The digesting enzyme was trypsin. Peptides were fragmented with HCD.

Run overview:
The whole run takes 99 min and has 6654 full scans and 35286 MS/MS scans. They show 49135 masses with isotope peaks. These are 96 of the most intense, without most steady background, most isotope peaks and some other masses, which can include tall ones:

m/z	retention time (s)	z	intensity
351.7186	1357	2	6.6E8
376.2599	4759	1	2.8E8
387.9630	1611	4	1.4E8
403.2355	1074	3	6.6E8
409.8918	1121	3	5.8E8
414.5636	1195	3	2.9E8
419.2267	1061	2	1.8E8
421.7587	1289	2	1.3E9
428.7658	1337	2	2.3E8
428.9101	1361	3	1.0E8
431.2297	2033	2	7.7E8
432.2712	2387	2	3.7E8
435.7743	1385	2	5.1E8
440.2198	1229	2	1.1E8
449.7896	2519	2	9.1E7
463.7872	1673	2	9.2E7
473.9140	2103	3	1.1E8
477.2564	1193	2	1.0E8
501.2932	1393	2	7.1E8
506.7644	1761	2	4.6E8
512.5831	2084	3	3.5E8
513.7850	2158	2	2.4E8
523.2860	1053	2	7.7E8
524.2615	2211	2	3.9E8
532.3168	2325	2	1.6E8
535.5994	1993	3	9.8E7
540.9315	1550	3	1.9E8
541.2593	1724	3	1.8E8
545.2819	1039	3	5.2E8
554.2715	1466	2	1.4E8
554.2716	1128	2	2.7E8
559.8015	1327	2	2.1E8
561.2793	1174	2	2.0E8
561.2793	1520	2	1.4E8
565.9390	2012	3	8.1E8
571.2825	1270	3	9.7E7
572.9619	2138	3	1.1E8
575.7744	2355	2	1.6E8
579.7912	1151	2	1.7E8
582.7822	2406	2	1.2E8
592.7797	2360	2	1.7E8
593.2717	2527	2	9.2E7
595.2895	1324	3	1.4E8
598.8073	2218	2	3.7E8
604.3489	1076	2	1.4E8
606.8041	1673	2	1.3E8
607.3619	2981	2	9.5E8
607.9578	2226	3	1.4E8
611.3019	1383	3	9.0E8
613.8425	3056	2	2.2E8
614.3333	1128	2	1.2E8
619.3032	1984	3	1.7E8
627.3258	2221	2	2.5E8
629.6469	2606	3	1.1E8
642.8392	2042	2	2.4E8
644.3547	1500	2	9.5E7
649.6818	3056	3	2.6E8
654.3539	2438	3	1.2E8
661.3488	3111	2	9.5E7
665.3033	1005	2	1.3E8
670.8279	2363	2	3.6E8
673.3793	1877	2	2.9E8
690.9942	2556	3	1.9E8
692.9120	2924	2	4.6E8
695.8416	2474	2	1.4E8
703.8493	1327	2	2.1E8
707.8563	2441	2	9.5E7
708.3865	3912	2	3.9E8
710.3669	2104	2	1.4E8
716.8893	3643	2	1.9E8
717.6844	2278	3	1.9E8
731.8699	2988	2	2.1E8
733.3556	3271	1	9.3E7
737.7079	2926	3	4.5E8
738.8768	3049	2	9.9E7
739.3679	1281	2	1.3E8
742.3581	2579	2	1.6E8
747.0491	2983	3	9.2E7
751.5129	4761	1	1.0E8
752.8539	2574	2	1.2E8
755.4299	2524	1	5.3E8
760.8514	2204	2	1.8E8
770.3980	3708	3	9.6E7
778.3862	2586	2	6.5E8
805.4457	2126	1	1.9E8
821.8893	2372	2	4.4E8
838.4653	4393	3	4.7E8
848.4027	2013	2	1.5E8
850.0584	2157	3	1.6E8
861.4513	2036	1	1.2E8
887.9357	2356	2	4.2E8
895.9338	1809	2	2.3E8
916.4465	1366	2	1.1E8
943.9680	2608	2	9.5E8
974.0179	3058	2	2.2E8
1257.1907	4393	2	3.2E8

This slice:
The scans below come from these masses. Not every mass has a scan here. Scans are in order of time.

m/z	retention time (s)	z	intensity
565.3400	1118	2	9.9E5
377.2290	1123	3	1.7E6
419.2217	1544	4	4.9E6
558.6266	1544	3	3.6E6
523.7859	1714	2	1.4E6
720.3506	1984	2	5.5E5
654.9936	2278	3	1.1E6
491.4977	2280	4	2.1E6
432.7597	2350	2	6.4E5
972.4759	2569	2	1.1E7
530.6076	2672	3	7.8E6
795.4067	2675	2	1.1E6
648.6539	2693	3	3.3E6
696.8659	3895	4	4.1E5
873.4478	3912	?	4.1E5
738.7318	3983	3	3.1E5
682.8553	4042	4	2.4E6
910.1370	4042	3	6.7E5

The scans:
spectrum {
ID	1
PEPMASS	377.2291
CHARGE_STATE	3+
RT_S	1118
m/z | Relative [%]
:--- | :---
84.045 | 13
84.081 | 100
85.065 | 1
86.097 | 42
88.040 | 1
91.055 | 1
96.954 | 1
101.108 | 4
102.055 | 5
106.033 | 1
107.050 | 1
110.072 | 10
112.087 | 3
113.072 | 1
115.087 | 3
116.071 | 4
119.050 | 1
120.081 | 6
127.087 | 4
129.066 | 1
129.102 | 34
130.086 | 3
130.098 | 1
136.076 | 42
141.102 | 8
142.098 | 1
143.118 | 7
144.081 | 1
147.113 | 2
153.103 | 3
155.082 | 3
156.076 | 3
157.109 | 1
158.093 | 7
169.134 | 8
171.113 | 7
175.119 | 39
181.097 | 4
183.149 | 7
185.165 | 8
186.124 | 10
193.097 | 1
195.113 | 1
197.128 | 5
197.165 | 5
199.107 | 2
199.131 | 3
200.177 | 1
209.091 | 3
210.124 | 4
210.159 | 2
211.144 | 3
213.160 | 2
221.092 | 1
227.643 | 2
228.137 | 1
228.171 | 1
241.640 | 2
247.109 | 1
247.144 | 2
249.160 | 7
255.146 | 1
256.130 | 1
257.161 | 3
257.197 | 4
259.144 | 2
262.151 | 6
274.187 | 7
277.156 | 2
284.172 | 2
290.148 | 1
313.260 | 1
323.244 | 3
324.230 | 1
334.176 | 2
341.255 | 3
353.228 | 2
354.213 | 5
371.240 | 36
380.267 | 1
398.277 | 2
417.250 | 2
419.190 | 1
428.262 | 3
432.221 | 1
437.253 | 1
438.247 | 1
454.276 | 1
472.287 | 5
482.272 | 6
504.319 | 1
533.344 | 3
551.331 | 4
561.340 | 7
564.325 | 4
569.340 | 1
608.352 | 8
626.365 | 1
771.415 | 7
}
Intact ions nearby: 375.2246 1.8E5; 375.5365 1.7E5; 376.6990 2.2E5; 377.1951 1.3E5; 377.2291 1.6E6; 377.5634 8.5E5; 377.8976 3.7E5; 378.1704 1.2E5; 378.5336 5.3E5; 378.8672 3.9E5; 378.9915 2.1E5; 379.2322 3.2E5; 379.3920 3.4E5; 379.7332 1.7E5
Rank 1: KVLYGPTPVR [high, 99%]
Fragment matches:
84.081 → K-NH3 immonium
86.097 → L/I immonium
101.108 → a1
112.087 → R-NH3 immonium
127.087 → internal-GP-CO
136.076 → Y immonium
155.082 → internal-GP
157.109 → y1-H2O
158.093 → y1-NH3
169.134 → internal-PV-CO
171.113 → internal-PT-CO
175.119 → y1
181.097 → internal-PT-H2O
185.165 → internal-VL-CO
186.124 → y3++
193.097 → internal-YG-CO
197.128 → internal-PV
199.107 → internal-PT
200.177 → a2
210.159 → b2-H2O
211.144 → b2-NH3
213.160 → internal-VL
221.092 → internal-YG
227.643 → y4-H2O++
228.137 → y4-NH3++
228.171 → b2
249.160 → internal-LY-CO
256.130 → internal-GPT
257.161 → y2-NH3
274.187 → y2
277.156 → internal-LY
313.260 → a3
323.244 → b3-H2O
324.230 → b3-NH3
334.176 → internal-LYG
341.255 → b3
353.228 → y3-H2O
354.213 → y3-NH3
371.240 → y3
419.190 → internal-YGPT
454.276 → y4-H2O
472.287 → y4
504.319 → b4
533.344 → a5
551.331 → y5-H2O
561.340 → b5
569.340 → y5
608.352 → y6-H2O
626.365 → y6
771.415 → y7-H2O

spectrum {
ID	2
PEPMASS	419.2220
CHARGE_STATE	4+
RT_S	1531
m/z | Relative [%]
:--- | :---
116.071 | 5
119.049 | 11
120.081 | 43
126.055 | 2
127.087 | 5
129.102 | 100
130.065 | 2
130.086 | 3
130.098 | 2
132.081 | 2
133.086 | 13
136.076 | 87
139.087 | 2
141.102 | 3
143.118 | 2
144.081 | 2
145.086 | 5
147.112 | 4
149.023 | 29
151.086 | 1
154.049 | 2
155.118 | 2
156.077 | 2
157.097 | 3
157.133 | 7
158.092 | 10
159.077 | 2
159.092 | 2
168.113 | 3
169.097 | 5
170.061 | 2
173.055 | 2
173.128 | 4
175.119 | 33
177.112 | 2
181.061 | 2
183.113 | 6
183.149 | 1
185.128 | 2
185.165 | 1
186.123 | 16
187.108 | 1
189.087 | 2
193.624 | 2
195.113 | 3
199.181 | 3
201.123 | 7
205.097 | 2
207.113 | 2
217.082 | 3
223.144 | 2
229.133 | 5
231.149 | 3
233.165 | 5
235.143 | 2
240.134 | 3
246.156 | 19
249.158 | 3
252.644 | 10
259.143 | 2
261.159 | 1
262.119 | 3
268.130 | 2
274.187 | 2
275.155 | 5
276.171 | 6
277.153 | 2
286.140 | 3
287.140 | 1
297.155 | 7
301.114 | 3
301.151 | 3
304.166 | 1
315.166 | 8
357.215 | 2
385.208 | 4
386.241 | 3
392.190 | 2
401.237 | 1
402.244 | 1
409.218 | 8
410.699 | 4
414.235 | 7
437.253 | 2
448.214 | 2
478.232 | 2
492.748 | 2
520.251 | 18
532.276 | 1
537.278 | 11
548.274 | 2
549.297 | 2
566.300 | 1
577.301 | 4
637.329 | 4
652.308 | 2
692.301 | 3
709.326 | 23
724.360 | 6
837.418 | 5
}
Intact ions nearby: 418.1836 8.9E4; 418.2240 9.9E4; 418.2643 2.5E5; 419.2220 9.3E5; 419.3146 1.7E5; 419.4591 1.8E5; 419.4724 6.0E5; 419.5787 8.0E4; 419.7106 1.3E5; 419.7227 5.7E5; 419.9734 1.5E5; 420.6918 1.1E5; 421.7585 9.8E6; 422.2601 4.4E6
Rank 1: GKEVYLFKGDQYAR [high, 99%]
Fragment matches:
120.081 → F immonium
136.076 → Y immonium
158.092 → y1-NH3
168.113 → b2-H2O
169.097 → b2-NH3
173.055 → internal-GD
175.119 → y1
186.123 → b2
233.165 → internal-LF-CO
246.156 → y2
249.158 → internal-YL-CO
261.159 → internal-LF
276.171 → internal-FK
277.153 → internal-YL
297.155 → b3-H2O
301.114 → internal-GDQ
301.151 → internal-KGD
315.166 → b3
357.215 → internal-KEV
386.241 → a4
392.190 → y3-NH3
409.218 → y3
410.699 → y7-NH3++
414.235 → b4
492.748 → y8++
520.251 → y4-NH3
537.278 → y4
577.301 → b5
652.308 → y5
692.301 → y6-NH3
709.326 → y6
837.418 → y7

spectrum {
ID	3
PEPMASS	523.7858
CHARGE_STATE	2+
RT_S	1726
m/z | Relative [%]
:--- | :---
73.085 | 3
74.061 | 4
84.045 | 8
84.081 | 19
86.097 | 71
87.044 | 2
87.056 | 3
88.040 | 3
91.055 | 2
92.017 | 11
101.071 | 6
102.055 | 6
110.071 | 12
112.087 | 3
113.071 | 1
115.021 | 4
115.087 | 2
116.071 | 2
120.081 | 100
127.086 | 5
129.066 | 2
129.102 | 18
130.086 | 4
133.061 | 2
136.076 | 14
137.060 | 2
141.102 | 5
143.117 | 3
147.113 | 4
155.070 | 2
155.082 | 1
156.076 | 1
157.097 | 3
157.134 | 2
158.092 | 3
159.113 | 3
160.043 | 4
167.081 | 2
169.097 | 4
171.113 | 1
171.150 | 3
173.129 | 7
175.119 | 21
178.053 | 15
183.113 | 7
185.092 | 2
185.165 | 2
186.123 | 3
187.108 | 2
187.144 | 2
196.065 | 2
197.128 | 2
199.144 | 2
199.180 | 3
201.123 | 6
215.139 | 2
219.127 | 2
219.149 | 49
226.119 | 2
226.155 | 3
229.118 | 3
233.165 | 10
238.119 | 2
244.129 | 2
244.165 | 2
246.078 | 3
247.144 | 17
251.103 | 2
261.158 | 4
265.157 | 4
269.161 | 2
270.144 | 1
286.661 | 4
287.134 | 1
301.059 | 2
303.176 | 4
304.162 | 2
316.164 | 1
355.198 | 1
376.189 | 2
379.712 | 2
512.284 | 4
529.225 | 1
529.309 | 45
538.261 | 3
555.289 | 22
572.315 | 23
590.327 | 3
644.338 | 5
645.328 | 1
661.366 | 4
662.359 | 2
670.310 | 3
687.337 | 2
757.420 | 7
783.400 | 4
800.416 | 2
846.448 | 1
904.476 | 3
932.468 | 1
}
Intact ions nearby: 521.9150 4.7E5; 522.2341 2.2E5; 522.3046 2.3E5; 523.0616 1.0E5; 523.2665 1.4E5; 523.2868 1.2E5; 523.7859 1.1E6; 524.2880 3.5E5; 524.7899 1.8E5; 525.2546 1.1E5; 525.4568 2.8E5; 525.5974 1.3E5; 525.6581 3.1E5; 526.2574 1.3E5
Rank 1: unknown

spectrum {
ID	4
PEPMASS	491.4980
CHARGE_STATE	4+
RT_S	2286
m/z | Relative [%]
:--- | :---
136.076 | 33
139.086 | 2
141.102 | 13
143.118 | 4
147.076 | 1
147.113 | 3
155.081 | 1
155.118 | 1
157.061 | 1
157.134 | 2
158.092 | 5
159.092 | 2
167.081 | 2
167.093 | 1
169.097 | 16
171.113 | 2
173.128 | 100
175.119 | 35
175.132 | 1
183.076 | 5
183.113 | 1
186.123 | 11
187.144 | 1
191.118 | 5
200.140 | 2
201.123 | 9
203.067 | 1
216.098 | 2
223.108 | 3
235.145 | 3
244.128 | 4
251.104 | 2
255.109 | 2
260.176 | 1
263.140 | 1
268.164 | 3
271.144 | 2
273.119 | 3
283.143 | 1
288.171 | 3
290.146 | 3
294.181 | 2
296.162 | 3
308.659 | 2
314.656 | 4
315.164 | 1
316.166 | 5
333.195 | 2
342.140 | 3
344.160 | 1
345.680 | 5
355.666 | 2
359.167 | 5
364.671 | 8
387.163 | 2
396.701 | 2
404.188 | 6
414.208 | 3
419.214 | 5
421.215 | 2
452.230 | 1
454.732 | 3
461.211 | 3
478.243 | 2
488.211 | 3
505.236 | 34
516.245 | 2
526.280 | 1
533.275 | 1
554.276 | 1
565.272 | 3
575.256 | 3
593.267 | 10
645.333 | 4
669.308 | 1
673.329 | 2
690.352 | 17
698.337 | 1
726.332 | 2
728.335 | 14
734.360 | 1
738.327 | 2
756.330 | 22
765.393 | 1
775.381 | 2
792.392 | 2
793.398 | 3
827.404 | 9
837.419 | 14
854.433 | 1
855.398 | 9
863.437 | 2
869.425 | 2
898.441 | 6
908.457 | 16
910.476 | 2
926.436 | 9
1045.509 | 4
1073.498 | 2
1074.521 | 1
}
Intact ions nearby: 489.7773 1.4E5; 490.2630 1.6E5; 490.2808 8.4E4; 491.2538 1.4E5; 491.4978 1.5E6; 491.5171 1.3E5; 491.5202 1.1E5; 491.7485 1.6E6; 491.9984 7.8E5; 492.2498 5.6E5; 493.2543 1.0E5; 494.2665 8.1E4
Rank 1: SLSDRFSYVAFK[Carbamidomethyl]TNDR [fairly high, 90%]
Fragment matches:
136.076 → Y immonium
143.118 → internal-VA-CO
158.092 → y1-NH3
171.113 → internal-VA
173.128 → a2
175.119 → y1
183.113 → b2-H2O
201.123 → b2
203.067 → internal-SD
216.098 → internal-TN
223.108 → internal-SY-CO
235.145 → internal-YV-CO
251.104 → internal-SY
263.140 → internal-YV
273.119 → y2-NH3
290.146 → y2
333.195 → internal-FK[Carbamidomethyl]
345.680 → y5++
359.167 → internal-SDR
387.163 → y3-NH3
404.188 → y3
419.214 → y6++
454.732 → y7++
488.211 → y4-NH3
505.236 → y4
516.245 → internal-K[Carbamidomethyl]TND
673.329 → y5-NH3
690.352 → y5
837.419 → y6
908.457 → y7

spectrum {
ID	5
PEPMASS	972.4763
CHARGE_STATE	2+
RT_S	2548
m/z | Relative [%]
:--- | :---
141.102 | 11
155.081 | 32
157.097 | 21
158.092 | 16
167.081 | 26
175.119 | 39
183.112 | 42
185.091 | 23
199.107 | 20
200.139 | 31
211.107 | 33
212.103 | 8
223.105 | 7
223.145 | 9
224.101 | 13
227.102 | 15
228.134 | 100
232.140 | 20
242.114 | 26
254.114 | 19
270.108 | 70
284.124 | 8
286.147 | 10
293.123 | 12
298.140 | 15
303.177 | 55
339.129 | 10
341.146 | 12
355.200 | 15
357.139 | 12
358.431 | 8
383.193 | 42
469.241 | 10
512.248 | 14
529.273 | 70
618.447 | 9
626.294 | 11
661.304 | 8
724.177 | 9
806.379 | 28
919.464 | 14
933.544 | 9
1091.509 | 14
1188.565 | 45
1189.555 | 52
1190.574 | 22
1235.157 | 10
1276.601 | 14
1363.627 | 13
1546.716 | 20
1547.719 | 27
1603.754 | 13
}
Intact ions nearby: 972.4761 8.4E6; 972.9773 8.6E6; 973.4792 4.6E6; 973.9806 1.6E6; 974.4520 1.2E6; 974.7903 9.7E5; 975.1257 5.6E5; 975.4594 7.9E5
Rank 1: LNIGPSSSPD[Carbamidomethyl]IYNPEAGR [fairly high, 90%]
Fragment matches:
155.081 → internal-GP
157.097 → internal-PS-CO
158.092 → y1-NH3
167.081 → internal-PS-H2O
175.119 → y1
185.091 → internal-PS
199.107 → internal-PE-CO
200.139 → a2
211.107 → b2-NH3
212.103 → internal-NP
224.101 → internal-GPS-H2O
227.102 → internal-PE
228.134 → b2
232.140 → y2
242.114 → internal-GPS
270.108 → internal-PD[Carbamidomethyl]
286.147 → y3-NH3
298.140 → internal-PEA
303.177 → y3
339.129 → internal-SPD[Carbamidomethyl]-H2O
341.146 → internal-NPE
355.200 → internal-IGPS
357.139 → internal-SPD[Carbamidomethyl]
383.193 → internal-PD[Carbamidomethyl]I
512.248 → y5-NH3
529.273 → y5
626.294 → y6-NH3
806.379 → y7
919.464 → y8
1091.509 → y9
1188.565 → y10
1546.716 → y14
1547.719 → y14 isotope

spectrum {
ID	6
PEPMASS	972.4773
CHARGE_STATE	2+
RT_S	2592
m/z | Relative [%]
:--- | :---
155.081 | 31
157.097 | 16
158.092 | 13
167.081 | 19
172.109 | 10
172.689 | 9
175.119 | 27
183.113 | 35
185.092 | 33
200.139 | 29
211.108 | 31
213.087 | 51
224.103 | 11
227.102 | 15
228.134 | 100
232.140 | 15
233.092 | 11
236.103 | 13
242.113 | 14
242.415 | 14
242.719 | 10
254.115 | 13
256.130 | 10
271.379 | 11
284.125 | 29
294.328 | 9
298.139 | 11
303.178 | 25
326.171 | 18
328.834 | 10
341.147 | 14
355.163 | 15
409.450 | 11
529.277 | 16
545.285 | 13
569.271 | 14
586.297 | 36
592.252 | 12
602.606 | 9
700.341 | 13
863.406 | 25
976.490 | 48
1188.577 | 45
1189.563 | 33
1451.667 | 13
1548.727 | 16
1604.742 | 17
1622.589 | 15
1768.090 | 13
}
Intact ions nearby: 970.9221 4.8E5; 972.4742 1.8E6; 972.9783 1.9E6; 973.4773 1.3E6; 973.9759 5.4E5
The same precursor as scan 5. A modification may sit on another residue here, which would move the fragments between the two sites. The peaks in common include that scan's b2, y1, y2, y3 and y10.
Rank 1: LNIGPSSSPDIYNPE[Carbamidomethyl]AGR [medium, 75%]
Fragment matches:
155.081 → internal-GP
157.097 → internal-PS-CO
158.092 → y1-NH3
167.081 → internal-PS-H2O
175.119 → y1
185.092 → internal-PS
200.139 → a2
211.108 → b2-NH3
213.087 → internal-PD
224.103 → internal-GPS-H2O
228.134 → b2
232.140 → y2
242.113 → internal-GPS
256.130 → internal-PE[Carbamidomethyl]-CO
284.125 → internal-PE[Carbamidomethyl]
303.178 → y3
326.171 → internal-PDI
355.163 → internal-PE[Carbamidomethyl]A
569.271 → y5-NH3
586.297 → y5
700.341 → y6
863.406 → y7
976.490 → y8
1188.577 → y10

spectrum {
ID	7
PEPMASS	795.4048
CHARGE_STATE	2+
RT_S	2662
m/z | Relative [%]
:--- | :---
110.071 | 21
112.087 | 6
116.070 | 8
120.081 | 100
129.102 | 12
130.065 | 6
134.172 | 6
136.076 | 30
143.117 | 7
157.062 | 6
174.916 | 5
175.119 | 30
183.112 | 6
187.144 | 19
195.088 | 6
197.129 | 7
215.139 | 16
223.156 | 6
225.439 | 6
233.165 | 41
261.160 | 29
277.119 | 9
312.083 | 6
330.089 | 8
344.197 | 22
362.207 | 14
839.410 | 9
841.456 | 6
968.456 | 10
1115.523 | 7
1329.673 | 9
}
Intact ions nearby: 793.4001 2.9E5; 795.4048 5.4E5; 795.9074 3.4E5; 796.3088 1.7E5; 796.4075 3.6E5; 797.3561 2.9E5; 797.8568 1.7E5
Rank 1: FLTLFENENGHIR [high, 99%]
Fragment matches:
110.071 → H immonium
112.087 → R-NH3 immonium
120.081 → F immonium
175.119 → y1
187.144 → internal-LT-CO
195.088 → internal-GH
197.129 → internal-LT-H2O
215.139 → internal-LT
233.165 → a2
261.160 → b2
277.119 → internal-FE
344.197 → b3-H2O
362.207 → b3
839.410 → y7
968.456 → y8
1115.523 → y9

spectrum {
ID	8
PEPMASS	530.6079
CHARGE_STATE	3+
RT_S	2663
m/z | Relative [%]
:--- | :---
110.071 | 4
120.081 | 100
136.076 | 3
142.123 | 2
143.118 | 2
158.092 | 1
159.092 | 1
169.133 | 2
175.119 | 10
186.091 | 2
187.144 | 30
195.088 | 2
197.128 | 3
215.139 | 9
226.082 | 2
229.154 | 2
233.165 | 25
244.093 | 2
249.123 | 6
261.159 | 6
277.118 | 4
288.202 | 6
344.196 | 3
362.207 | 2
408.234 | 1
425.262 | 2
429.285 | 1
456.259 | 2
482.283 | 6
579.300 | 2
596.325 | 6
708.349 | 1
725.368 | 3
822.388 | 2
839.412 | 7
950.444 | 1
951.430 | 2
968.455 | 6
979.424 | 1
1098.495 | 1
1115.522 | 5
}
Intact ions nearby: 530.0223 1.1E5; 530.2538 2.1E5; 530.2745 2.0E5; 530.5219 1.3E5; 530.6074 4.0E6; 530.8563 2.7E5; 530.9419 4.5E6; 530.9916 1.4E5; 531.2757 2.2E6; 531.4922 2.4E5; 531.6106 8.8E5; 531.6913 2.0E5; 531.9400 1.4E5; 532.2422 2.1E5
The same neutral mass as scan 7, at another charge and at about the same time. The peaks in common include scan 7's b2, b3, y1, y7, y8 and y9.
Rank 1: FLTLFENENGHIR [high, 99%]
Fragment matches:
110.071 → H immonium
120.081 → F immonium
158.092 → y1-NH3
175.119 → y1
187.144 → internal-LT-CO
195.088 → internal-GH
197.128 → internal-LT-H2O
215.139 → internal-LT
226.082 → internal-EN-H2O
233.165 → a2
244.093 → internal-EN
249.123 → internal-FE-CO
261.159 → b2
277.118 → internal-FE
288.202 → y2
344.196 → b3-H2O
362.207 → b3
408.234 → y3-NH3
425.262 → y3
482.283 → y4
579.300 → y5-NH3
596.325 → y5
708.349 → b12++
725.368 → y6
822.388 → y7-NH3
839.412 → y7
950.444 → y8-H2O
951.430 → y8-NH3
968.455 → y8
1098.495 → y9-NH3
1115.522 → y9

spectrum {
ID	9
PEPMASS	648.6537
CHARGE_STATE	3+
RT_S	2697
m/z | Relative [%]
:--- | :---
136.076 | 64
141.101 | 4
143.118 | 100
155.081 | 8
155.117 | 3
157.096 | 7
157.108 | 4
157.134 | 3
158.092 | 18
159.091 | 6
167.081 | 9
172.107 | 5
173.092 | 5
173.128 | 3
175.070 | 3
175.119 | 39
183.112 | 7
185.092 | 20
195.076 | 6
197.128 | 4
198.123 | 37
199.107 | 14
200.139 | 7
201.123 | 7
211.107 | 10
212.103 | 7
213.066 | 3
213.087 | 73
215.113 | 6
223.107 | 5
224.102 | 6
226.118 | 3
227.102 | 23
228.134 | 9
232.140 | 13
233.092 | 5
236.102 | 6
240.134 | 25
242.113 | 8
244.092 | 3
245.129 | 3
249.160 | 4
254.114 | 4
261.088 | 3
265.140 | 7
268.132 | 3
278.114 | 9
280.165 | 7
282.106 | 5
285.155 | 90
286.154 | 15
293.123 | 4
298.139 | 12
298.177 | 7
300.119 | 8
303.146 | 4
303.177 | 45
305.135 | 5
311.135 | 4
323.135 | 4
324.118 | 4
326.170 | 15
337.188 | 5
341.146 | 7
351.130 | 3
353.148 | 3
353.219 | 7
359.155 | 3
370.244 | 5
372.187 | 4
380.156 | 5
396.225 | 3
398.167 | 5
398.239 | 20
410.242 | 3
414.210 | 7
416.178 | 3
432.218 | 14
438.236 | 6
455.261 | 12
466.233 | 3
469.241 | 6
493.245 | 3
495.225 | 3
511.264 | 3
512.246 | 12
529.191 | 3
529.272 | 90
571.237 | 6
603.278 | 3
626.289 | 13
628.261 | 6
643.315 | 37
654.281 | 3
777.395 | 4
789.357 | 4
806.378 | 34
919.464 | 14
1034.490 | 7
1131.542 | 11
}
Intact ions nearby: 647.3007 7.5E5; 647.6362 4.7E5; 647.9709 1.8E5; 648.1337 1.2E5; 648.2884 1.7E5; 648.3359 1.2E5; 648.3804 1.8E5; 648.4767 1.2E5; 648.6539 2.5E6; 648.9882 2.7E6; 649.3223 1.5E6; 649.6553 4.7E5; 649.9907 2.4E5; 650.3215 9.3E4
Same neutral mass as scan 5, in a different charge state, but 2 min later. A modification may sit on another residue here, which would move the fragments between the two sites. The peaks in common include scan 5's y1, y2, y3, y5, y7 and y8.
Rank 1: [Carbamidomethyl]-LNIGPSSSPDIYNPEAGR [medium, 75%]
Fragment matches:
136.076 → Y immonium
143.118 → a1
155.081 → internal-GP
157.096 → internal-PS-CO
157.108 → y1-H2O
158.092 → y1-NH3
167.081 → internal-PS-H2O
175.070 → internal-SS
175.119 → y1
185.092 → internal-PS
199.107 → internal-PE-CO
200.139 → internal-NI-CO
212.103 → internal-NP
213.087 → internal-PD
215.113 → y2-NH3
224.102 → internal-GPS-H2O
227.102 → internal-PE
228.134 → internal-NI
232.140 → y2
242.113 → internal-GPS
265.140 → y5++
268.132 → b2-NH3
278.114 → internal-YN
282.106 → internal-SPD-H2O
285.155 → b2
286.154 → y3-NH3
298.139 → internal-PEA
300.119 → internal-SPD
303.177 → y3
323.135 → internal-NPE-H2O
326.170 → internal-PDI
341.146 → internal-NPE
359.155 → internal-PSSS
370.244 → a3
398.239 → b3
414.210 → y4-H2O
432.218 → y4
438.236 → b4-NH3
455.261 → b4
511.264 → y5-H2O
512.246 → y5-NH3
529.272 → y5
571.237 → internal-PSSSPD
603.278 → internal-PDIYN
626.289 → y6-NH3
643.315 → y6
789.357 → y7-NH3
806.378 → y7
919.464 → y8
1034.490 → y9
1131.542 → y10

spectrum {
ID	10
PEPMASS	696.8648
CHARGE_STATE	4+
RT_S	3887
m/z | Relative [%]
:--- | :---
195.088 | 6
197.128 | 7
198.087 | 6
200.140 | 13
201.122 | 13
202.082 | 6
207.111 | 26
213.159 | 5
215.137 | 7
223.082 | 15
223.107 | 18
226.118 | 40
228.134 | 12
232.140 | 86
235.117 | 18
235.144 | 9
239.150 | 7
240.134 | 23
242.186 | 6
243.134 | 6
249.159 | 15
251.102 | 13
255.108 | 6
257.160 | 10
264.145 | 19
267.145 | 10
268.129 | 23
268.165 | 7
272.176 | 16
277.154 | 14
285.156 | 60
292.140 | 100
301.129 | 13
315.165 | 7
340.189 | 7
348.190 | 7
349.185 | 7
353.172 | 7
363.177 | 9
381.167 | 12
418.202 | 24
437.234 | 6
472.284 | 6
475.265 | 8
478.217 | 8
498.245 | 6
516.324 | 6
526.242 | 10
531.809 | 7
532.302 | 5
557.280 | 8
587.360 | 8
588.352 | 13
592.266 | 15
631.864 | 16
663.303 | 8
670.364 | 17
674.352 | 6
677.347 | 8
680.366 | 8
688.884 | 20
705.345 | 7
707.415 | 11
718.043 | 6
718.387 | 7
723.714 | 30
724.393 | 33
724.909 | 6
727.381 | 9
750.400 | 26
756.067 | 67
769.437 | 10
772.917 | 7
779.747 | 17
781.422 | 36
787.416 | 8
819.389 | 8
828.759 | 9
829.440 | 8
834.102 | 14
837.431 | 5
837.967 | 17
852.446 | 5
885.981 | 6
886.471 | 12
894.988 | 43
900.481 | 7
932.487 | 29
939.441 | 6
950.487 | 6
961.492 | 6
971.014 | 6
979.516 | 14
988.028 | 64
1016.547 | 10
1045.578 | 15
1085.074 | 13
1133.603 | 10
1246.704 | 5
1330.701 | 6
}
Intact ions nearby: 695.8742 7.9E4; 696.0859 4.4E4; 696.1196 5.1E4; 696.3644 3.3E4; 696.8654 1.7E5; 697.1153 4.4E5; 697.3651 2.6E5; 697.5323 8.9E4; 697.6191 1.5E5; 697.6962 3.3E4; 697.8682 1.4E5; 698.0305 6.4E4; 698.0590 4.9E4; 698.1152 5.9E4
Rank 1: NGIYAPH[Carbamidomethyl]WNINANSLLYVIRGEGR [medium, 75%]
Fragment matches:
200.140 → internal-NI-CO
201.122 → internal-SL
202.082 → internal-NS
213.159 → internal-VI
228.134 → internal-NI
232.140 → y2
249.159 → internal-IY-CO
257.160 → a3
264.145 → internal-PH[Carbamidomethyl]-CO
267.145 → b3-H2O
268.129 → b3-NH3
277.154 → internal-IY
285.156 → b3
292.140 → internal-PH[Carbamidomethyl]
301.129 → internal-WN
315.165 → internal-NSL
348.190 → internal-IYA
353.172 → internal-H[Carbamidomethyl]W-CO
363.177 → internal-APH[Carbamidomethyl]
381.167 → internal-H[Carbamidomethyl]W
418.202 → y4
475.265 → y8++
478.217 → internal-PH[Carbamidomethyl]W
526.242 → internal-YAPH[Carbamidomethyl]
531.809 → y9++
557.280 → y5-NH3
588.352 → y10++
592.266 → internal-PH[Carbamidomethyl]WN
631.864 → y11++
670.364 → y6-NH3
680.366 → y12-NH3++
688.884 → y12++
705.345 → internal-PH[Carbamidomethyl]WNI
723.714 → y18+++
724.393 → y13++
756.067 → y19+++
769.437 → y7-NH3
772.917 → y14-NH3++
779.747 → y20+++
781.422 → y14++
819.389 → internal-PH[Carbamidomethyl]WNIN
834.102 → y21+++
837.967 → y15++
885.981 → y16-H2O++
886.471 → y16-NH3++
894.988 → y16++
932.487 → y8-NH3
979.516 → y17-NH3++
988.028 → y17++
1045.578 → y9-NH3
1085.074 → y18++
1133.603 → y19++

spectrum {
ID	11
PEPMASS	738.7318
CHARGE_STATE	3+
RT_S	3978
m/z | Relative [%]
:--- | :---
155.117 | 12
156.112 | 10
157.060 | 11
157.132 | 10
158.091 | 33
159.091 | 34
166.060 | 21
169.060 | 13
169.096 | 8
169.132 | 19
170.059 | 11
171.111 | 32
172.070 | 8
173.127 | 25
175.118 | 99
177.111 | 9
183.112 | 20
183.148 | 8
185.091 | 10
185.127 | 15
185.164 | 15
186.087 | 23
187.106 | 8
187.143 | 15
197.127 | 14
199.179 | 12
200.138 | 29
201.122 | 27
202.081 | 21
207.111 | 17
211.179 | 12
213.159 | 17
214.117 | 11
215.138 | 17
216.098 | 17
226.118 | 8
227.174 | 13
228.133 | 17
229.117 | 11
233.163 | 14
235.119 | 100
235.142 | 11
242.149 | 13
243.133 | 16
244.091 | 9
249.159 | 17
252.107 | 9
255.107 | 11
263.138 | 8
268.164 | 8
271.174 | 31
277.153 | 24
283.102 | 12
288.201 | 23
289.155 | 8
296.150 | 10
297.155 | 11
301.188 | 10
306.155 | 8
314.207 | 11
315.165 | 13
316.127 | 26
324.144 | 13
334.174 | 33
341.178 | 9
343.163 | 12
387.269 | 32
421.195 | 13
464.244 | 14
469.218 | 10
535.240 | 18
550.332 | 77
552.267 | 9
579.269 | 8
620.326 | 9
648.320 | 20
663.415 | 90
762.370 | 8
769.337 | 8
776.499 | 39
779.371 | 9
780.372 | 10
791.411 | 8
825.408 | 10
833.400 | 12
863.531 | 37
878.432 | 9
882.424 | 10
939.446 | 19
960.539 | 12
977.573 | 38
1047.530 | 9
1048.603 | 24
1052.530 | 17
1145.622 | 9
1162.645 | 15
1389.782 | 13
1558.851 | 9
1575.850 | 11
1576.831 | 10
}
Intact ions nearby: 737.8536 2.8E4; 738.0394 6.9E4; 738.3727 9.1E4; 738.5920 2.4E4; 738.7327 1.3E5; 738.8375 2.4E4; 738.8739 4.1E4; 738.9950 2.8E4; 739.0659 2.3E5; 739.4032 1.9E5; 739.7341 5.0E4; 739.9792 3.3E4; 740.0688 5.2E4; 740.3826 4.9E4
Rank 1: GIYAPHWNINANSLLYVIR [high, 99%]
Fragment matches:
158.091 → y1-NH3
159.091 → W immonium
169.096 → internal-AP
171.111 → b2
173.127 → internal-SL-CO
175.118 → y1
183.112 → internal-SL-H2O
185.164 → internal-VI-CO
186.087 → internal-NA
199.179 → internal-LL-CO
200.138 → internal-NI-CO
201.122 → internal-SL
202.081 → internal-NS
213.159 → internal-VI
227.174 → internal-LL
228.133 → internal-NI
235.119 → internal-PH
235.142 → internal-YV-CO
249.159 → internal-IY-CO
263.138 → internal-YV
271.174 → y2-NH3
277.153 → internal-IY
288.201 → y2
296.150 → internal-HW-CO
297.155 → internal-NSL-H2O
306.155 → internal-APH
314.207 → internal-SLL
315.165 → internal-NSL
324.144 → internal-HW
334.174 → b3
387.269 → y3
421.195 → internal-PHW
469.218 → internal-YAPH
535.240 → internal-PHWN
550.332 → y4
648.320 → internal-PHWNI
663.415 → y5
762.370 → internal-PHWNIN
776.499 → y6
825.408 → b7
863.531 → y7
939.446 → b8
960.539 → y8-NH3
977.573 → y8
1048.603 → y9
1052.530 → b9
1145.622 → y10-NH3
1162.645 → y10
1389.782 → y12
1575.850 → y13

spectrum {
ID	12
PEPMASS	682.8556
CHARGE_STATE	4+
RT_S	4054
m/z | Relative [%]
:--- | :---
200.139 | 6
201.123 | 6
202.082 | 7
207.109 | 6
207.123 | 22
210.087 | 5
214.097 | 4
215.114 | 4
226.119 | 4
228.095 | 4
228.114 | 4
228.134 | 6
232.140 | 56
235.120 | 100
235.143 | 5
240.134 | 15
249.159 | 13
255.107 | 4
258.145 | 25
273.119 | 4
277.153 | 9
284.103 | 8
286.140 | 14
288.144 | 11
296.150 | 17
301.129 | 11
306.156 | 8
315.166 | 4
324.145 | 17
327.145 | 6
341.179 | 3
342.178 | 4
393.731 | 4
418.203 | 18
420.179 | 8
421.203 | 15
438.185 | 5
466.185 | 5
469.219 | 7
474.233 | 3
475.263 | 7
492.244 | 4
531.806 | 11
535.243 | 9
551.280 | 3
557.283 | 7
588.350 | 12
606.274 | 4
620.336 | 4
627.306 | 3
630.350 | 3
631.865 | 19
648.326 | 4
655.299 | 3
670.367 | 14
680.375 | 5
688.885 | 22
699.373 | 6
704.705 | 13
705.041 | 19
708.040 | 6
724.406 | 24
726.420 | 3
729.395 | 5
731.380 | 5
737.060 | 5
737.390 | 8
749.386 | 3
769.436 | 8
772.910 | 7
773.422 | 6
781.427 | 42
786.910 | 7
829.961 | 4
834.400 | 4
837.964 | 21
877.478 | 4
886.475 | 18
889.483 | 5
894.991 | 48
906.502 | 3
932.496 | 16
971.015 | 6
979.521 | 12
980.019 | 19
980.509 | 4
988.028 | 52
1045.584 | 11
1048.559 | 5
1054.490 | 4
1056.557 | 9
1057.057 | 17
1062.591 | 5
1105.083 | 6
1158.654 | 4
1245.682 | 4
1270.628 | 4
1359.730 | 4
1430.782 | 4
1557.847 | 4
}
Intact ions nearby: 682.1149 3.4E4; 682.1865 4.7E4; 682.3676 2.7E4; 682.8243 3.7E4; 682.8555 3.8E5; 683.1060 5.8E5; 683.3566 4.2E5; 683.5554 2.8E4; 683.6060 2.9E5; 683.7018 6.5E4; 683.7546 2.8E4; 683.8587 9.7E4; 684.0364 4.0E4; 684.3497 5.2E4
Rank 1: N[Deamidated]GIYAPHWNINANSLLYVIRGEGR [fairly high, 95%]
Fragment matches:
200.139 → internal-NI-CO
201.123 → internal-SL
202.082 → internal-NS
207.123 → internal-PH-CO
215.114 → y2-NH3
228.134 → internal-NI
232.140 → y2
235.120 → internal-PH
249.159 → internal-IY-CO
255.107 → internal-ANS-H2O
258.145 → a3
273.119 → internal-ANS
277.153 → internal-IY
286.140 → b3
296.150 → internal-HW-CO
301.129 → internal-WN
306.156 → internal-APH
315.166 → internal-NSL
324.145 → internal-HW
342.178 → internal-NIN
393.731 → y7++
418.203 → y4
438.185 → internal-HWN
469.219 → internal-YAPH
475.263 → y8++
531.806 → y9++
535.243 → internal-PHWN
557.283 → y5-NH3
588.350 → y10++
631.865 → y11++
648.326 → internal-PHWNI
670.367 → y6-NH3
680.375 → y12-NH3++
688.885 → y12++
704.705 → y18+++
705.041 → y18+++ isotope
724.406 → y13++
737.060 → y19+++
737.390 → y19+++ isotope
769.436 → y7-NH3
772.910 → y14-NH3++
781.427 → y14++
837.964 → y15++
886.475 → y16-NH3++
894.991 → y16++
932.496 → y8-NH3
979.521 → y17-NH3++
980.019 → y17-NH3++ isotope
988.028 → y17++
1045.584 → y9-NH3
1056.557 → y18++
1057.057 → y18++ isotope
1062.591 → y9
1105.083 → y19++
1158.654 → y10-NH3
1245.682 → y11-NH3
1359.730 → y12-NH3
1430.782 → y13-NH3

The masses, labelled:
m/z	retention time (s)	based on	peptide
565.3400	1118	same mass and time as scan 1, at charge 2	KVLYGPTPVR
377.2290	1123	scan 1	KVLYGPTPVR
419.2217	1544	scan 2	GKEVYLFKGDQYAR
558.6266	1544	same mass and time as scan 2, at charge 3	GKEVYLFKGDQYAR
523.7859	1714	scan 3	unlabelled
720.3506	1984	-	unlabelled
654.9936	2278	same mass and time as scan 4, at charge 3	SLSDRFSYVAFK[Carbamidomethyl]TNDR
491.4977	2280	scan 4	SLSDRFSYVAFK[Carbamidomethyl]TNDR
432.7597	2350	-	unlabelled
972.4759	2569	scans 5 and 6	LNIGPSSSPD[Carbamidomethyl]IYNPEAGR
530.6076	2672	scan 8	FLTLFENENGHIR
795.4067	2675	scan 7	FLTLFENENGHIR
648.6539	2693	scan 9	[Carbamidomethyl]-LNIGPSSSPDIYNPEAGR (uncertain)
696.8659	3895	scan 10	NGIYAPH[Carbamidomethyl]WNINANSLLYVIRGEGR (uncertain)
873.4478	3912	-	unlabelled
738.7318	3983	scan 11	GIYAPHWNINANSLLYVIR
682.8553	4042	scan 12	N[Deamidated]GIYAPHWNINANSLLYVIRGEGR
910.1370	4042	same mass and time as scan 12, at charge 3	N[Deamidated]GIYAPHWNINANSLLYVIRGEGR